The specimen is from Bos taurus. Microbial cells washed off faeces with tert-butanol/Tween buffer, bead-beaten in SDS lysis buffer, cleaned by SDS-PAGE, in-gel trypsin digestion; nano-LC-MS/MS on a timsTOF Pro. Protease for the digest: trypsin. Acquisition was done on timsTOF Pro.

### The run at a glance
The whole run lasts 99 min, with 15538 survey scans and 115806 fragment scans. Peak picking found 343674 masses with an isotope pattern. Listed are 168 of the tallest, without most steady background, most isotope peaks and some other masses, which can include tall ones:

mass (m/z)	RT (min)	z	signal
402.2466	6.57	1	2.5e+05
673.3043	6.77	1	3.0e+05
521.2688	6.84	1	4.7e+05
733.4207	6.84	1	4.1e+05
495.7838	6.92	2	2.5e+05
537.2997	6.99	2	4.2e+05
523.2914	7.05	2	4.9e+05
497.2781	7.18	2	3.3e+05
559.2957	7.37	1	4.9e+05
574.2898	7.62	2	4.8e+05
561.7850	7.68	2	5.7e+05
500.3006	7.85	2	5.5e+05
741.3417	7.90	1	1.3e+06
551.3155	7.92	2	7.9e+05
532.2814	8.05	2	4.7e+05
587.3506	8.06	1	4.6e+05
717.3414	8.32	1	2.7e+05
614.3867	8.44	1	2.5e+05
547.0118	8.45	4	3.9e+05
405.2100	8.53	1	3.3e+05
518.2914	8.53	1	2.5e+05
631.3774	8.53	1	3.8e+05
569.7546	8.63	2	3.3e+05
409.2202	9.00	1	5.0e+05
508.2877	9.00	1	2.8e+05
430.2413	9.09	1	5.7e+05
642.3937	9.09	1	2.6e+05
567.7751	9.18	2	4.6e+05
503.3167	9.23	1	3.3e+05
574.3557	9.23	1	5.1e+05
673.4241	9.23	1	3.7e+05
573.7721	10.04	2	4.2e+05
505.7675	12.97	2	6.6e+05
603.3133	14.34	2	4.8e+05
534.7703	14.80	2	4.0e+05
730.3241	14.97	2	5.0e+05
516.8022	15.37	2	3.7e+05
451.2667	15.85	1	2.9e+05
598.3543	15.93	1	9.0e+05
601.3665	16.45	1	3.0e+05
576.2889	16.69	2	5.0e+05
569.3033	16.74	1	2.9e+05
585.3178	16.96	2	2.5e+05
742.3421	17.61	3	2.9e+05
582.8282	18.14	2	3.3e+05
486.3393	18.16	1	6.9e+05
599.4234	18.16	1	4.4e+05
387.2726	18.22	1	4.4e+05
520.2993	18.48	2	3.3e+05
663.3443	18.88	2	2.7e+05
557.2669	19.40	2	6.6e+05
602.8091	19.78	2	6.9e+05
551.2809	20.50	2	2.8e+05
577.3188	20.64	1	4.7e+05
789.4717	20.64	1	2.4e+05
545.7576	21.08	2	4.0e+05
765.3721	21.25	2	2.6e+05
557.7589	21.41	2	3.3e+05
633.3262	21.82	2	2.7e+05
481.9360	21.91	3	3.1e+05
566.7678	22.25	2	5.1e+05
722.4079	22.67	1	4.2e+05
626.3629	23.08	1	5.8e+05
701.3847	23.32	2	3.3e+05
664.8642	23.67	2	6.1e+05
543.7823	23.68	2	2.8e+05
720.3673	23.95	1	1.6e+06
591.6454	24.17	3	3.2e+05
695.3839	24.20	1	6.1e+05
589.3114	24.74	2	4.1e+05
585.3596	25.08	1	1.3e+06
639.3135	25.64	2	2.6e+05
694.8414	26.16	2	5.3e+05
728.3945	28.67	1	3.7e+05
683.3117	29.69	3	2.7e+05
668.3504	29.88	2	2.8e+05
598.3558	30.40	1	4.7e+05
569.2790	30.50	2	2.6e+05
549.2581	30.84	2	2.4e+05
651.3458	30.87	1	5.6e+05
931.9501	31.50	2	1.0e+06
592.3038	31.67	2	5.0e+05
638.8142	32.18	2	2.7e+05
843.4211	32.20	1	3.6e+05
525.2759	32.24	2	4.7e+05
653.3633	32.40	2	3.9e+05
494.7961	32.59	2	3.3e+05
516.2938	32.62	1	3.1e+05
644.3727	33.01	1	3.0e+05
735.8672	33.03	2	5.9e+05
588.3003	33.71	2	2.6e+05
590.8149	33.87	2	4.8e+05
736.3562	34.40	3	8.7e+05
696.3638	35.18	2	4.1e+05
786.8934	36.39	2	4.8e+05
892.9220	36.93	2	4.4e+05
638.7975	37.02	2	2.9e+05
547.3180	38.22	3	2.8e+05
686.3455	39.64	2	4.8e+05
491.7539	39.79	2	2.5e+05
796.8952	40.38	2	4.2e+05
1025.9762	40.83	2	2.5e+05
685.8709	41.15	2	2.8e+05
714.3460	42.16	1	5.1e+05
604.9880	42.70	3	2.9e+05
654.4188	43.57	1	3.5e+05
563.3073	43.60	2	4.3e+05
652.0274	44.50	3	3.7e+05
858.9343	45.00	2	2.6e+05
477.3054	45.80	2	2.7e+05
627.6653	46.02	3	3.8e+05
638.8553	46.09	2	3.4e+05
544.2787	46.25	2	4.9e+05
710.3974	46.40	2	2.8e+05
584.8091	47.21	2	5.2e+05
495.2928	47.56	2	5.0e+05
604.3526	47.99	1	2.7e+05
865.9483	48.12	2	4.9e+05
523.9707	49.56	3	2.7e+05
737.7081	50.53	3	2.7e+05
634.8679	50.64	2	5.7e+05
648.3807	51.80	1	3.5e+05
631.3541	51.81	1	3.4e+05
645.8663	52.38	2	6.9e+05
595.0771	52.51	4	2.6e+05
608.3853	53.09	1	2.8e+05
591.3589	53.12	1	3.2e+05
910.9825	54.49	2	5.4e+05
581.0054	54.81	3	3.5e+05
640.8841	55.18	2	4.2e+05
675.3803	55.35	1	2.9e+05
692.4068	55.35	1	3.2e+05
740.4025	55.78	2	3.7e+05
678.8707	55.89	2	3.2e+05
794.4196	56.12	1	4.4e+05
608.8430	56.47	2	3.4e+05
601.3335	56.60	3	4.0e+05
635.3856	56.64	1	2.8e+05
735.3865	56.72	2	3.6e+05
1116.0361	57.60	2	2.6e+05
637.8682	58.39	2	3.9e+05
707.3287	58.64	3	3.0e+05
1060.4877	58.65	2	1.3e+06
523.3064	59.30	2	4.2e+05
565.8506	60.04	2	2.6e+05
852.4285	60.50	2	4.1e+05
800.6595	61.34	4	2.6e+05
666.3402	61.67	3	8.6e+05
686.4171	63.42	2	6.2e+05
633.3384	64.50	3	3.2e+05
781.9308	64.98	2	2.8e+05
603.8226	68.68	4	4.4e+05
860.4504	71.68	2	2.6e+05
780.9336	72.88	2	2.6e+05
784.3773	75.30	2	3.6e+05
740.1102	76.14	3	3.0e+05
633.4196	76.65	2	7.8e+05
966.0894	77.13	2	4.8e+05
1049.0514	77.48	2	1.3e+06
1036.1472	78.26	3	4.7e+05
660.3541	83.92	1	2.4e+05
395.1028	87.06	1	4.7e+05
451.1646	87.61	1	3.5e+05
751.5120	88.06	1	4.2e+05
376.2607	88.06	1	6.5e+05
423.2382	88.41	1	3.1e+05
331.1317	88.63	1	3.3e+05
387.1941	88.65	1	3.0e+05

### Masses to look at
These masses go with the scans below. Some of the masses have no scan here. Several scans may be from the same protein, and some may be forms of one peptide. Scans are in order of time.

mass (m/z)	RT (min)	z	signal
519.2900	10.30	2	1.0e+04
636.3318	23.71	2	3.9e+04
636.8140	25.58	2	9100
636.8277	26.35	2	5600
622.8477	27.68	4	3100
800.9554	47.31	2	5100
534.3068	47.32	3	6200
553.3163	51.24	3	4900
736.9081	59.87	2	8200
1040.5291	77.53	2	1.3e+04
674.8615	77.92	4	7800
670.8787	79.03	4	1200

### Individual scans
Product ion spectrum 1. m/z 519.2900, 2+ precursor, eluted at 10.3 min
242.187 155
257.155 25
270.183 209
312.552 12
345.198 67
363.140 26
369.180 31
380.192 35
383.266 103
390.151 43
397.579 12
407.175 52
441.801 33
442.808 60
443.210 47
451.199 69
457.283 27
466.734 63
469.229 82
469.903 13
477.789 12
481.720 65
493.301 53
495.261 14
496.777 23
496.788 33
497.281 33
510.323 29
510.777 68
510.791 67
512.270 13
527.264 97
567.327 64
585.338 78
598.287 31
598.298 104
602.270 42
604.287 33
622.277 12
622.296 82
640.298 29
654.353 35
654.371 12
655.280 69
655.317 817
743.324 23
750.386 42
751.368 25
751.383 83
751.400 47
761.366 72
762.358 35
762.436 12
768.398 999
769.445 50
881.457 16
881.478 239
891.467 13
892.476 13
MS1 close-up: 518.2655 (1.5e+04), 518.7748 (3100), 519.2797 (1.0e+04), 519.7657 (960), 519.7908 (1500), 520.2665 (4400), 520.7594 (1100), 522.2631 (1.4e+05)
Fragment assignments: [(527.264, "y4"), (598.298, "y5 +A"), (655.317, "y6 +G"), (768.398, "y7 +L"), (881.478, "y8 +I"), (270.183, "b2 +(cam)-VI"), (383.266, "b3 +L"), (762.436, "b7"), (891.467, "b8 +E"), (750.386, "y7-H2O"), (751.368, "y7-NH3"), (242.187, "a2"), (510.777, "precursor-NH3++"), (892.476, "b8 isotope")]
Shortlist:
- (cam)-VILGAHNEK	70%
From: Plasminogen (PLG, P06868), if the peptide is right

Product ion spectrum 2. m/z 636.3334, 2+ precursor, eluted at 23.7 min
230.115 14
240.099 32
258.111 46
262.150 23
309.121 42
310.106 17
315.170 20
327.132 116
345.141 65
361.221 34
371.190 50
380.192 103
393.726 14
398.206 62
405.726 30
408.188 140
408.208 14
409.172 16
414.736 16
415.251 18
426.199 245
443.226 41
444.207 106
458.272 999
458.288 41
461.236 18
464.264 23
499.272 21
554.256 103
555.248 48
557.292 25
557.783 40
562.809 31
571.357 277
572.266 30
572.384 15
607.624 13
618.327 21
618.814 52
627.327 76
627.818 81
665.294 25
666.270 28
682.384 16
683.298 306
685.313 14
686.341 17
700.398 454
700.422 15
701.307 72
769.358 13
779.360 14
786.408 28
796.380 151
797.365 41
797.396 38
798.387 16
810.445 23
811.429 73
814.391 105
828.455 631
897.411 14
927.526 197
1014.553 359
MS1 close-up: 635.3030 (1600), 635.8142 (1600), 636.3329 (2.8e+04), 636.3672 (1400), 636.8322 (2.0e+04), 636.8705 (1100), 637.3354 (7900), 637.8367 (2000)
Fragment assignments: [(262.150, "y2 +SR"), (361.221, "y3 +V"), (458.272, "y4 +P"), (571.357, "y5 +I"), (700.398, "y6 +E"), (828.455, "y7 +Q"), (414.736, "y7++"), (927.526, "y8 +V"), (464.264, "y8++"), (1014.553, "y9 +S"), (258.111, "b2 +EQ"), (345.141, "b3 +S"), (444.207, "b4 +V"), (572.266, "b5 +Q"), (701.307, "b6 +E"), (814.391, "b7 +I"), (682.384, "y6-H2O"), (810.445, "y7-H2O"), (811.429, "y7-NH3"), (405.726, "y7-H2O++"), (499.272, "y9-NH3++"), (562.809, "y10-H2O++"), (240.099, "b2-H2O"), (327.132, "b3-H2O"), (426.199, "b4-H2O"), (554.256, "b5-H2O"), (555.248, "b5-NH3"), (683.298, "b6-H2O"), (796.380, "b7-H2O"), (797.365, "b7-NH3"), (230.115, "a2"), (627.327, "precursor-H2O++"), (627.818, "precursor-NH3++"), (371.190, "int QEI"), (443.226, "int QSVQ")]
Shortlist:
- EQSVQEIPVSR	99%
From: Plasminogen (PLG, P06868)

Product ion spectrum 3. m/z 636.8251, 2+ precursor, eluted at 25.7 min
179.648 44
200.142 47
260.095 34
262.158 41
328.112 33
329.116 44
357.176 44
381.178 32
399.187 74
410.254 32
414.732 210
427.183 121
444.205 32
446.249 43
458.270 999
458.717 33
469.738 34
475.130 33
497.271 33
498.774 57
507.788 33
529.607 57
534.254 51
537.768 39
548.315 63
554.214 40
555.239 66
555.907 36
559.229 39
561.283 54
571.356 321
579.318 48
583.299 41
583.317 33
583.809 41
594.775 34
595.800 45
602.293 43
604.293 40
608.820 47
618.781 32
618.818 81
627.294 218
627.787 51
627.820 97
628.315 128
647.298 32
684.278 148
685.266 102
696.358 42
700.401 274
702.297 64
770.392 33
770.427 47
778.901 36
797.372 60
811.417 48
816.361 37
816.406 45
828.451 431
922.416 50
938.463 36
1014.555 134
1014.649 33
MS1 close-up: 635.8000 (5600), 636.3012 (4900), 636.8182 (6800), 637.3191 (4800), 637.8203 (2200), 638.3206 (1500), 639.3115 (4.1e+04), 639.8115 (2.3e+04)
Relative to scan 2, the neutral mass is about 0.98 Da heavier. Shared peaks include scan 2's y4, y5, y6, y7, y7++ and y9. Shifted by that mass: scan 2's b6 to 702.297.
Fragment assignments: [(458.270, "y4"), (571.356, "y5 +I"), (700.401, "y6 +E"), (828.451, "y7 +Q"), (414.732, "y7++"), (1014.555, "y9 +SV"), (507.788, "y9++"), (702.297, "b6"), (811.417, "y7-NH3"), (498.774, "y9-H2O++"), (328.112, "b3-H2O"), (427.183, "b4-H2O"), (555.239, "b5-H2O"), (684.278, "b6-H2O"), (685.266, "b6-NH3"), (797.372, "b7-H2O"), (627.820, "precursor-H2O++"), (628.315, "precursor-NH3++"), (357.176, "int VQE"), (444.205, "int Q(deam)SVQ")]
Shortlist:
- EQ(deam)SVQEIPVSR	98%
From: Plasminogen (PLG, P06868)

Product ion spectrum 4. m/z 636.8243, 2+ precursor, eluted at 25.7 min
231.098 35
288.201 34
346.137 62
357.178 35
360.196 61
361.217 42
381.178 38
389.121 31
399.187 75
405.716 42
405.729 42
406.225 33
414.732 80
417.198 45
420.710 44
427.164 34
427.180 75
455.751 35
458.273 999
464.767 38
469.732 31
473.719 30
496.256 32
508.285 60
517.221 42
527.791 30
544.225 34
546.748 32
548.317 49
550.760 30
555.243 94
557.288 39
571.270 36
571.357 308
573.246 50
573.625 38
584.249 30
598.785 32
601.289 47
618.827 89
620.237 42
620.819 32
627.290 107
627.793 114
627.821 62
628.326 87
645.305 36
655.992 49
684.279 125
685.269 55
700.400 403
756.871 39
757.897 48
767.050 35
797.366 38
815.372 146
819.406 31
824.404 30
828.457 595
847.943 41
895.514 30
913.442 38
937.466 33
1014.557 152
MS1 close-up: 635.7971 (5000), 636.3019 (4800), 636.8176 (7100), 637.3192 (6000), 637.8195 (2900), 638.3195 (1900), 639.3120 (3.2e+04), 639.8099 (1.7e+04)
The same precursor as scan 3 and at about the same time. The peaks in common include scan 3's y4, y5, y6, y7, y7++ and y9.
Fragment assignments: [(361.217, "y3 +VSR"), (458.273, "y4 +P"), (571.357, "y5 +I"), (700.400, "y6 +E"), (828.457, "y7 +Q"), (414.732, "y7++"), (1014.557, "y9 +SV"), (573.246, "b5"), (815.372, "b7 +EI"), (405.729, "y7-H2O++"), (406.225, "y7-NH3++"), (455.751, "y8-NH3++"), (427.180, "b4-H2O"), (555.243, "b5-H2O"), (684.279, "b6-H2O"), (685.269, "b6-NH3"), (797.366, "b7-H2O"), (231.098, "a2"), (627.821, "precursor-H2O++"), (357.178, "int VQE"), (628.326, "precursor-H2O++ isotope")]
Shortlist:
- EQ(deam)SVQEIPVSR	98%
From: Plasminogen (PLG, P06868)

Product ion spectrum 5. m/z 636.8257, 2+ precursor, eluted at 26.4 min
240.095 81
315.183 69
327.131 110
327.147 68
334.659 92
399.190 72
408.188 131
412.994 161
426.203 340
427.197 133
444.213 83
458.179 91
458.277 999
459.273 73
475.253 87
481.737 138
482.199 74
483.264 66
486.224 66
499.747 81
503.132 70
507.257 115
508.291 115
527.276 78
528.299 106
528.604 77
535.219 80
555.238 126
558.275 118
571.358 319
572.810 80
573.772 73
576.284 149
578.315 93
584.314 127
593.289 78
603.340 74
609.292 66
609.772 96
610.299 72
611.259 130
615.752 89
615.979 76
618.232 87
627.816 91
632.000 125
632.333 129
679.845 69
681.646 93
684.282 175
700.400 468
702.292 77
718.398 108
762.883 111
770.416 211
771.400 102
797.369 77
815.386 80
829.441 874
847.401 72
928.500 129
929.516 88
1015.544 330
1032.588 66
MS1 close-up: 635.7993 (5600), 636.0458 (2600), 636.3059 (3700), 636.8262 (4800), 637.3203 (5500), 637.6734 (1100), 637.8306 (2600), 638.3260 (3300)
Same precursor as scan 3. A modification may sit on another residue here, which would move the fragments between the two sites. Shared peaks include that scan's b6, y4, y5 and y6.
Fragment assignments: [(458.277, "y4"), (571.358, "y5 +I"), (700.400, "y6 +E"), (829.441, "y7 +Q(deam)"), (928.500, "y8 +V"), (1015.544, "y9 +S"), (444.213, "b4"), (702.292, "b6 +Q(deam)E"), (815.386, "b7 +I"), (240.095, "b2-H2O"), (327.131, "b3-H2O"), (426.203, "b4-H2O"), (555.238, "b5-H2O"), (684.282, "b6-H2O"), (797.369, "b7-H2O"), (627.816, "precursor-H2O++")]
Shortlist:
- EQSVQ(deam)EIPVSR	99%
From: Plasminogen (PLG, P06868)

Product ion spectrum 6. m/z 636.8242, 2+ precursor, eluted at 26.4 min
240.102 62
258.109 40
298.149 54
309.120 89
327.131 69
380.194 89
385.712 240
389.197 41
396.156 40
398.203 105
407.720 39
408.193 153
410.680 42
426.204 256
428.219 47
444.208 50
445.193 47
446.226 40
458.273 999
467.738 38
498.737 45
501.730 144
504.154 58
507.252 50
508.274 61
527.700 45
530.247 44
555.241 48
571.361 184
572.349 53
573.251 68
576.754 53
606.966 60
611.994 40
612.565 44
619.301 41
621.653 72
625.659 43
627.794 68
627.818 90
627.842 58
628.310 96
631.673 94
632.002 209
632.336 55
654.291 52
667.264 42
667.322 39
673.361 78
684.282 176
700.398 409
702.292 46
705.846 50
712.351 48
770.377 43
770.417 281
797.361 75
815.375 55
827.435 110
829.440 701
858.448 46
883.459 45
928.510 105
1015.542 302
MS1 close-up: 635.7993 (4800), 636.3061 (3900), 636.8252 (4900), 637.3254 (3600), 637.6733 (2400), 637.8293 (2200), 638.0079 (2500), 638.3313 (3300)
The same precursor as scan 4. A modification may sit on another residue here, which would move the fragments between the two sites. Recurring here: scan 4's b5, b7, y4, y5 and y6.
Fragment assignments: [(458.273, "y4"), (571.361, "y5 +I"), (700.398, "y6 +E"), (829.440, "y7 +Q(deam)"), (928.510, "y8 +V"), (1015.542, "y9 +S"), (508.274, "y9++"), (258.109, "b2 +EQ"), (444.208, "b4 +SV"), (573.251, "b5 +Q(deam)"), (702.292, "b6 +E"), (815.375, "b7 +I"), (327.131, "b3-H2O"), (555.241, "b5-H2O"), (684.282, "b6-H2O"), (797.361, "b7-H2O"), (627.818, "precursor-H2O++"), (628.310, "precursor-NH3++"), (445.193, "int SVQ(deam)E")]
Shortlist:
- EQSVQ(deam)EIPVSR	99%
From: Plasminogen (PLG, P06868)

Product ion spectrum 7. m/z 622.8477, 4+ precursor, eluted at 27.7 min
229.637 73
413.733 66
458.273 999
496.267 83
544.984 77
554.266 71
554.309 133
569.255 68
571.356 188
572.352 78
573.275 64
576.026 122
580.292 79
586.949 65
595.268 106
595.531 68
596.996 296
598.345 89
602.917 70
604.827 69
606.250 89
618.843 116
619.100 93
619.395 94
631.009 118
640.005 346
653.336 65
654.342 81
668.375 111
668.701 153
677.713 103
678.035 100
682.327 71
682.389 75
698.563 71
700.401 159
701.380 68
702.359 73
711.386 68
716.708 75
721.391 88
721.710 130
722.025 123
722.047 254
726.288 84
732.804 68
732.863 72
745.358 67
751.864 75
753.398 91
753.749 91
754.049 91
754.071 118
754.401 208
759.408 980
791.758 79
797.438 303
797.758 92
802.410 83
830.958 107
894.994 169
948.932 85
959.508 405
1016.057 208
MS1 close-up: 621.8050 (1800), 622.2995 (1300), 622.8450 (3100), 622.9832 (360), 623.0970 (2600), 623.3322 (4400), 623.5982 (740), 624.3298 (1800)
Against scan 2, this peptide measures about 1216.71 Da heavier. The peaks in common include scan 2's y4, y5 and y6.
Fragment assignments: [(458.273, "y4"), (229.637, "y4++"), (571.356, "y5 +I"), (700.401, "y6 +E"), (721.710, "y19+++"), (759.408, "y20+++ +L"), (830.958, "b15++"), (554.309, "b15+++"), (894.994, "b16++ +Q"), (596.996, "b16+++"), (959.508, "b17++ +E"), (640.005, "b17+++"), (1016.057, "b18++ +I"), (677.713, "b18+++"), (682.389, "y6-H2O"), (722.047, "y19+++ isotope")]
Shortlist:
- VILGAHNEKVREQSVQEIPVSR	90%
From: Plasminogen (PLG, P06868)

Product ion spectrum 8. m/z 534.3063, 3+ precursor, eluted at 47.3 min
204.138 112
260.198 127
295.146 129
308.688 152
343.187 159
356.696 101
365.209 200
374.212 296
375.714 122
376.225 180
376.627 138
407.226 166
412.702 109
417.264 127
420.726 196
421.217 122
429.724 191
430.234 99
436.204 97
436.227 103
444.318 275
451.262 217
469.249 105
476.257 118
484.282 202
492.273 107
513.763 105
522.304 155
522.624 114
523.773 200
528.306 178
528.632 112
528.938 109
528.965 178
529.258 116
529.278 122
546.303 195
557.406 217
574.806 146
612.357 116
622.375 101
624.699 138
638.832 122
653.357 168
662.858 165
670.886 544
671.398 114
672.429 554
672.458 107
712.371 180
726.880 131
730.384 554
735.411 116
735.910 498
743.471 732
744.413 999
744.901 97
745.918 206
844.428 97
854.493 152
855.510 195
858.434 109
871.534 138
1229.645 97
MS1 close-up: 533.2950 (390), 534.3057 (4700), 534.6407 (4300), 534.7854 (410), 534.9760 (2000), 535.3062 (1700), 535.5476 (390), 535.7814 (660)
Fragment assignments: [(260.198, "y2 +LK"), (444.318, "y4 +AL"), (557.406, "y5 +I"), (672.429, "y6 +D"), (743.471, "y7 +A"), (871.534, "y8 +Q"), (528.306, "y10++ +PS"), (670.886, "y12++ +RE"), (744.413, "y13++ +F"), (417.264, "b3 +LFR"), (546.303, "b4 +E"), (730.384, "b6 +PS"), (858.434, "b7 +Q"), (429.724, "b7++"), (854.493, "y8-NH3"), (735.411, "y13-H2O++"), (735.910, "y13-NH3++"), (529.278, "b4-NH3"), (712.371, "b6-H2O"), (356.696, "b6-H2O++"), (420.726, "b7-H2O++"), (421.217, "b7-NH3++"), (513.763, "b9-H2O++"), (662.858, "b12-NH3++"), (528.632, "precursor-NH3+++"), (528.965, "precursor-NH3+++ isotope")]
Shortlist:
- LFREPSQADIALLK	99%
From: Plasminogen (PLG, P06868)

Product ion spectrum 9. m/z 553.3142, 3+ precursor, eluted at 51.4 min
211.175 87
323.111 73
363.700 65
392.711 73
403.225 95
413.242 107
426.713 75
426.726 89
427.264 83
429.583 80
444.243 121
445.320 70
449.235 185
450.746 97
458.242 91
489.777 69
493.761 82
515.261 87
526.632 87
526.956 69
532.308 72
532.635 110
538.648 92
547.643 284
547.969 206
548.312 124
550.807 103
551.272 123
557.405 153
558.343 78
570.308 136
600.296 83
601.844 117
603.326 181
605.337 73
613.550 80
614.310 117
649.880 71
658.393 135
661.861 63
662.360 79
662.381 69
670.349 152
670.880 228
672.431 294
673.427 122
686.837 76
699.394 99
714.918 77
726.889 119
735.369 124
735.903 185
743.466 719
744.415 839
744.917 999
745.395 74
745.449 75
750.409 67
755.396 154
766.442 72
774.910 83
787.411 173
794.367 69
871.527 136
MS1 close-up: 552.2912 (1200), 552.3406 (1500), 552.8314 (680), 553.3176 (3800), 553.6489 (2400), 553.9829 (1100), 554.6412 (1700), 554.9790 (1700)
Against scan 8, the neutral mass is about 57.02 Da heavier. Shared peaks include scan 8's y5, y6, y7, y8, y12++ and y13++. Moved by the same mass, divided by the ion's charge: scan 8's b4 to 603.326, b6 to 787.411, b7++ to 458.242.
Fragment assignments: [(557.405, "y5"), (672.431, "y6 +D"), (743.466, "y7 +A"), (871.527, "y8 +Q"), (670.880, "y12++"), (744.415, "y13++ +F"), (603.326, "b4"), (787.411, "b6 +PS"), (458.242, "b7++ +Q"), (493.761, "b8++ +A"), (551.272, "b9++ +D"), (427.264, "y8-H2O++"), (662.360, "y12-NH3++"), (735.903, "y13-NH3++"), (449.235, "b7-H2O++"), (547.643, "precursor-NH3+++"), (413.242, "int DIAL"), (744.917, "y13++ isotope")]
Shortlist:
- (cam)-LFREPSQADIALLK	80%
From: Plasminogen (PLG, P06868), if the peptide is right

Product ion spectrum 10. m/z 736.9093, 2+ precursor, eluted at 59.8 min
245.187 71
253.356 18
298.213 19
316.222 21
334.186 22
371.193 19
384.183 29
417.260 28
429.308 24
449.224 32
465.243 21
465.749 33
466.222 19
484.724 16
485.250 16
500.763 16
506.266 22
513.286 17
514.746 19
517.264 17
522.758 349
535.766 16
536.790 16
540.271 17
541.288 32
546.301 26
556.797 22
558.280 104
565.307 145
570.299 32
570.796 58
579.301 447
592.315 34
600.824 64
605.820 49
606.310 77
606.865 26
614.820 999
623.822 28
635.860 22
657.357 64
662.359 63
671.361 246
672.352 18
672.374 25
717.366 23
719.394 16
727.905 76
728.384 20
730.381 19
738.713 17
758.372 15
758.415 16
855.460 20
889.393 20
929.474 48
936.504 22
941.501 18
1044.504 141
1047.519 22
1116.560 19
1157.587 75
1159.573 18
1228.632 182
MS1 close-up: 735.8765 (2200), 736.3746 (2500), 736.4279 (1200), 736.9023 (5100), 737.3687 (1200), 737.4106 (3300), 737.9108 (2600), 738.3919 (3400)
Relative to scan 8, this peptide measures about 128.09 Da lighter. Recurring here: that scan's b3, b4 and b6. Moved by the same mass: that scan's y4 to 316.222 (y3 here), y5 to 429.308 (y4 here).
Fragment assignments: [(245.187, "y2 +LL"), (316.222, "y3 +A"), (429.308, "y4 +I"), (417.260, "b3 +LFR"), (546.301, "b4 +E"), (730.381, "b6 +PS"), (929.474, "b8 +QA"), (465.243, "b8++"), (1044.504, "b9 +D"), (522.758, "b9++"), (1157.587, "b10 +I"), (579.301, "b10++"), (1228.632, "b11 +A"), (614.820, "b11++"), (671.361, "b12++ +L"), (298.213, "y3-H2O"), (570.299, "b10-H2O++"), (570.796, "b10-NH3++"), (605.820, "b11-H2O++"), (606.310, "b11-NH3++"), (662.359, "b12-H2O++"), (727.905, "precursor-H2O++"), (728.384, "precursor-NH3++"), (371.193, "int ADIA")]
Shortlist:
- LFREPSQADIALL	99%
From: Plasminogen (PLG, P06868)

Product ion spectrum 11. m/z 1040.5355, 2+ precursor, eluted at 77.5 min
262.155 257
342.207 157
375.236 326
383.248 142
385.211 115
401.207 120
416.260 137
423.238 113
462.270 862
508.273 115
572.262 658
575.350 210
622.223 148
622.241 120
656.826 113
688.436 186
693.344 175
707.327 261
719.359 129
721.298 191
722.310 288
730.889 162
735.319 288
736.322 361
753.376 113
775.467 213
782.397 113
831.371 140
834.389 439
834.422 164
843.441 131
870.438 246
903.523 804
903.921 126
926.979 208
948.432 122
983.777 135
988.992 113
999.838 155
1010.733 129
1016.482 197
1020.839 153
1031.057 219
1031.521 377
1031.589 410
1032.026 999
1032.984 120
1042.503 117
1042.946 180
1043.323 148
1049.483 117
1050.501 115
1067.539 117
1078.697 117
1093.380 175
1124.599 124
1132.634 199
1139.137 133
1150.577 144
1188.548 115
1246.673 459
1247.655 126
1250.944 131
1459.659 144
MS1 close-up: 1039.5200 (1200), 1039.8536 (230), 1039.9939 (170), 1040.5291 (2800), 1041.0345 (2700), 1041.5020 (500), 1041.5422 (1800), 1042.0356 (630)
Fragment assignments: [(262.155, "y2 +SR"), (375.236, "y3 +L"), (462.270, "y4 +S"), (575.350, "y5 +L"), (688.436, "y6 +L"), (775.467, "y7 +S"), (903.523, "y9 +GA"), (1031.589, "y10 +Q"), (1132.634, "y11 +T"), (1246.673, "y12 +N"), (342.207, "b3 +DLL"), (572.262, "b5 +DD"), (735.319, "b6 +Y"), (834.389, "b7 +V"), (948.432, "b8 +N"), (1049.483, "b9 +T"), (707.327, "a6"), (1031.521, "precursor-H2O++"), (1032.026, "precursor-NH3++")]
Shortlist:
- DLLDDYVNTQGASLLSLSR	99%
From: Plasminogen (PLG, P06868)

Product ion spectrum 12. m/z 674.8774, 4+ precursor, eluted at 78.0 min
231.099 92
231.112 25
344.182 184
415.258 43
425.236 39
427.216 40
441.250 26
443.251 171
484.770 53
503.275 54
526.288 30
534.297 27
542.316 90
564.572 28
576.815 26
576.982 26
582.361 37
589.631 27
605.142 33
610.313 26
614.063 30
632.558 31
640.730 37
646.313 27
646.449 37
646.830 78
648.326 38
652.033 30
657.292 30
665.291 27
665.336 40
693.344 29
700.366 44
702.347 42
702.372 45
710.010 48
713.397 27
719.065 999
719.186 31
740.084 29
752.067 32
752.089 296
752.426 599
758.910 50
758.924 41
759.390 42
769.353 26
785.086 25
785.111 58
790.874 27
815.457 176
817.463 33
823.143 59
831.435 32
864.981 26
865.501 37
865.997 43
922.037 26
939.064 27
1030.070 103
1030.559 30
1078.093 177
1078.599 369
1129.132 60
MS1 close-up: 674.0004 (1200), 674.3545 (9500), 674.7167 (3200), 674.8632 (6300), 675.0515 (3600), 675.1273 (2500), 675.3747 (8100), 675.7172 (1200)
Fragment assignments: [(610.313, "y9++"), (702.372, "y11++ +LA"), (758.910, "y12++ +L"), (815.457, "y13++ +L"), (864.981, "y14++ +V"), (1078.093, "y18++"), (719.065, "y18+++"), (752.089, "y19+++ +V"), (785.111, "y20+++ +V"), (231.099, "b2 +TE"), (344.182, "b3 +L"), (443.251, "b4 +V"), (542.316, "b5 +V"), (425.236, "b4-H2O"), (427.216, "int PSEL"), (526.288, "int PSELV"), (752.426, "y19+++ isotope"), (1078.599, "y18++ isotope")]
Shortlist:
- TELVVPSELVLLLAVDKW(ox)SQERR	35%
From: Galectin-3-binding protein (LGALS3BP, A7E3W2), if the peptide is right

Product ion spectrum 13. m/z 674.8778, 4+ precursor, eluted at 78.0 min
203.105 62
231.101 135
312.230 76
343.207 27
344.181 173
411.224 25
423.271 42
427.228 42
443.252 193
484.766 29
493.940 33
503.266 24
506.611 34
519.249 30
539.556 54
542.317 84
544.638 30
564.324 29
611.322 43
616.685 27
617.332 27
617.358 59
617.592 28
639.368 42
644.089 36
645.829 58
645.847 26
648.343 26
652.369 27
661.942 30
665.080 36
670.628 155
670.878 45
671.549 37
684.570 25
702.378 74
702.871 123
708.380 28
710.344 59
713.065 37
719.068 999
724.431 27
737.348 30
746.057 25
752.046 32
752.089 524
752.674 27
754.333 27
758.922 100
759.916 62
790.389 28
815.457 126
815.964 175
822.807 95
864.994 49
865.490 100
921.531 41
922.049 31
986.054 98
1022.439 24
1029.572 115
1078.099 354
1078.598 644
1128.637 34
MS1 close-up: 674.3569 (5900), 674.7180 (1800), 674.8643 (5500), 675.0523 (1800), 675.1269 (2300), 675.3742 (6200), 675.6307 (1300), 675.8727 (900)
Fragment assignments: [(503.266, "y7++"), (645.829, "y10++ +AVD"), (702.378, "y11++ +L"), (758.922, "y12++ +L"), (815.457, "y13++ +L"), (864.994, "y14++ +V"), (921.531, "y15++ +L"), (986.054, "y16++ +E"), (1029.572, "y17++ +S"), (1078.099, "y18++ +P"), (719.068, "y18+++"), (752.089, "y19+++ +V"), (822.807, "y21+++ +LV"), (617.358, "y21++++"), (231.101, "b2 +TE"), (344.181, "b3 +L"), (443.252, "b4 +V"), (542.317, "b5 +V"), (639.368, "b6 +P"), (203.105, "a2"), (670.628, "precursor-NH3++++"), (312.230, "int LVV"), (670.878, "precursor-NH3++++ isotope"), (815.964, "y13++ isotope"), (865.490, "y14++ isotope"), (1078.598, "y18++ isotope")]
Shortlist:
- TELVVPSELVLLLAVDKW(ox)SQERR	65%
From: Galectin-3-binding protein (LGALS3BP, A7E3W2), if the peptide is right

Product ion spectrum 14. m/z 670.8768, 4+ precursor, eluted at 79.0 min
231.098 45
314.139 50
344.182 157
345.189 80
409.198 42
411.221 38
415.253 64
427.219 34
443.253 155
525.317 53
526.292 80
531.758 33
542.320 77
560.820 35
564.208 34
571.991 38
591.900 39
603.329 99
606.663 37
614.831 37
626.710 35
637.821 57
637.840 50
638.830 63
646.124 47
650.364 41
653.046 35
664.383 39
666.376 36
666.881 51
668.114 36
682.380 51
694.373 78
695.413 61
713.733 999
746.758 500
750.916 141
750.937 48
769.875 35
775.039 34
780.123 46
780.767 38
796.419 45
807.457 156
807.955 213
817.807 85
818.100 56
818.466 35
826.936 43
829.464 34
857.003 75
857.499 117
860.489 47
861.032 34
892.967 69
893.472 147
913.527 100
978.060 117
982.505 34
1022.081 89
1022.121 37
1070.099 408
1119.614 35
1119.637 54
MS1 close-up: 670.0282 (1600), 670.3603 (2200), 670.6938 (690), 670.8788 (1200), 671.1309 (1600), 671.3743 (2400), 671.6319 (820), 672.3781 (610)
Fragment assignments: [(637.840, "y10++"), (694.373, "y11++ +L"), (750.916, "y12++ +L"), (807.457, "y13++ +L"), (857.003, "y14++ +V"), (913.527, "y15++ +L"), (978.060, "y16++ +E"), (1070.099, "y18++ +PS"), (713.733, "y18+++"), (1119.637, "y19++ +V"), (746.758, "y19+++"), (860.489, "y22+++ +ELV"), (231.098, "b2 +TE"), (344.182, "b3 +L"), (443.253, "b4 +V"), (542.320, "b5 +V"), (415.253, "a4"), (666.376, "precursor-H2O++++"), (427.219, "int PSEL"), (807.955, "y13++ isotope"), (857.499, "y14++ isotope")]
Shortlist:
- TELVVPSELVLLLAVDKWSQERR	90%
From: Galectin-3-binding protein (LGALS3BP, A7E3W2)

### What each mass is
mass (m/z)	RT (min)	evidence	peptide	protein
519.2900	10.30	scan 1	(cam)-VILGAHNEK (uncertain)	PLG, if the peptide is right
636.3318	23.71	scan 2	EQSVQEIPVSR	PLG
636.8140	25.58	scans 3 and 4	EQ(deam)SVQEIPVSR	PLG
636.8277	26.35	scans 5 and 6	EQSVQ(deam)EIPVSR	PLG
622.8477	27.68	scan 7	VILGAHNEKVREQSVQEIPVSR	PLG
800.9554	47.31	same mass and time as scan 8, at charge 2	LFREPSQADIALLK	PLG
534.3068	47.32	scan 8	LFREPSQADIALLK	PLG
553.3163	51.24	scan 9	(cam)-LFREPSQADIALLK (uncertain)	PLG, if the peptide is right
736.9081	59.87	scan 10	LFREPSQADIALL	PLG
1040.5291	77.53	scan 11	DLLDDYVNTQGASLLSLSR	PLG
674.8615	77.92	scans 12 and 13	TELVVPSELVLLLAVDKW(ox)SQERR (uncertain)	LGALS3BP, if the peptide is right
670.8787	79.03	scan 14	TELVVPSELVLLLAVDKWSQERR	LGALS3BP

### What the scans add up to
- Scans 2, 3, 4, 5, 6, 7, 8, 10 and 11: 5 peptides of Plasminogen (PLG, P06868). These scans cover residues 27-45 and 637-672 of its 812 residues. Scans 1 and 9 may belong here too.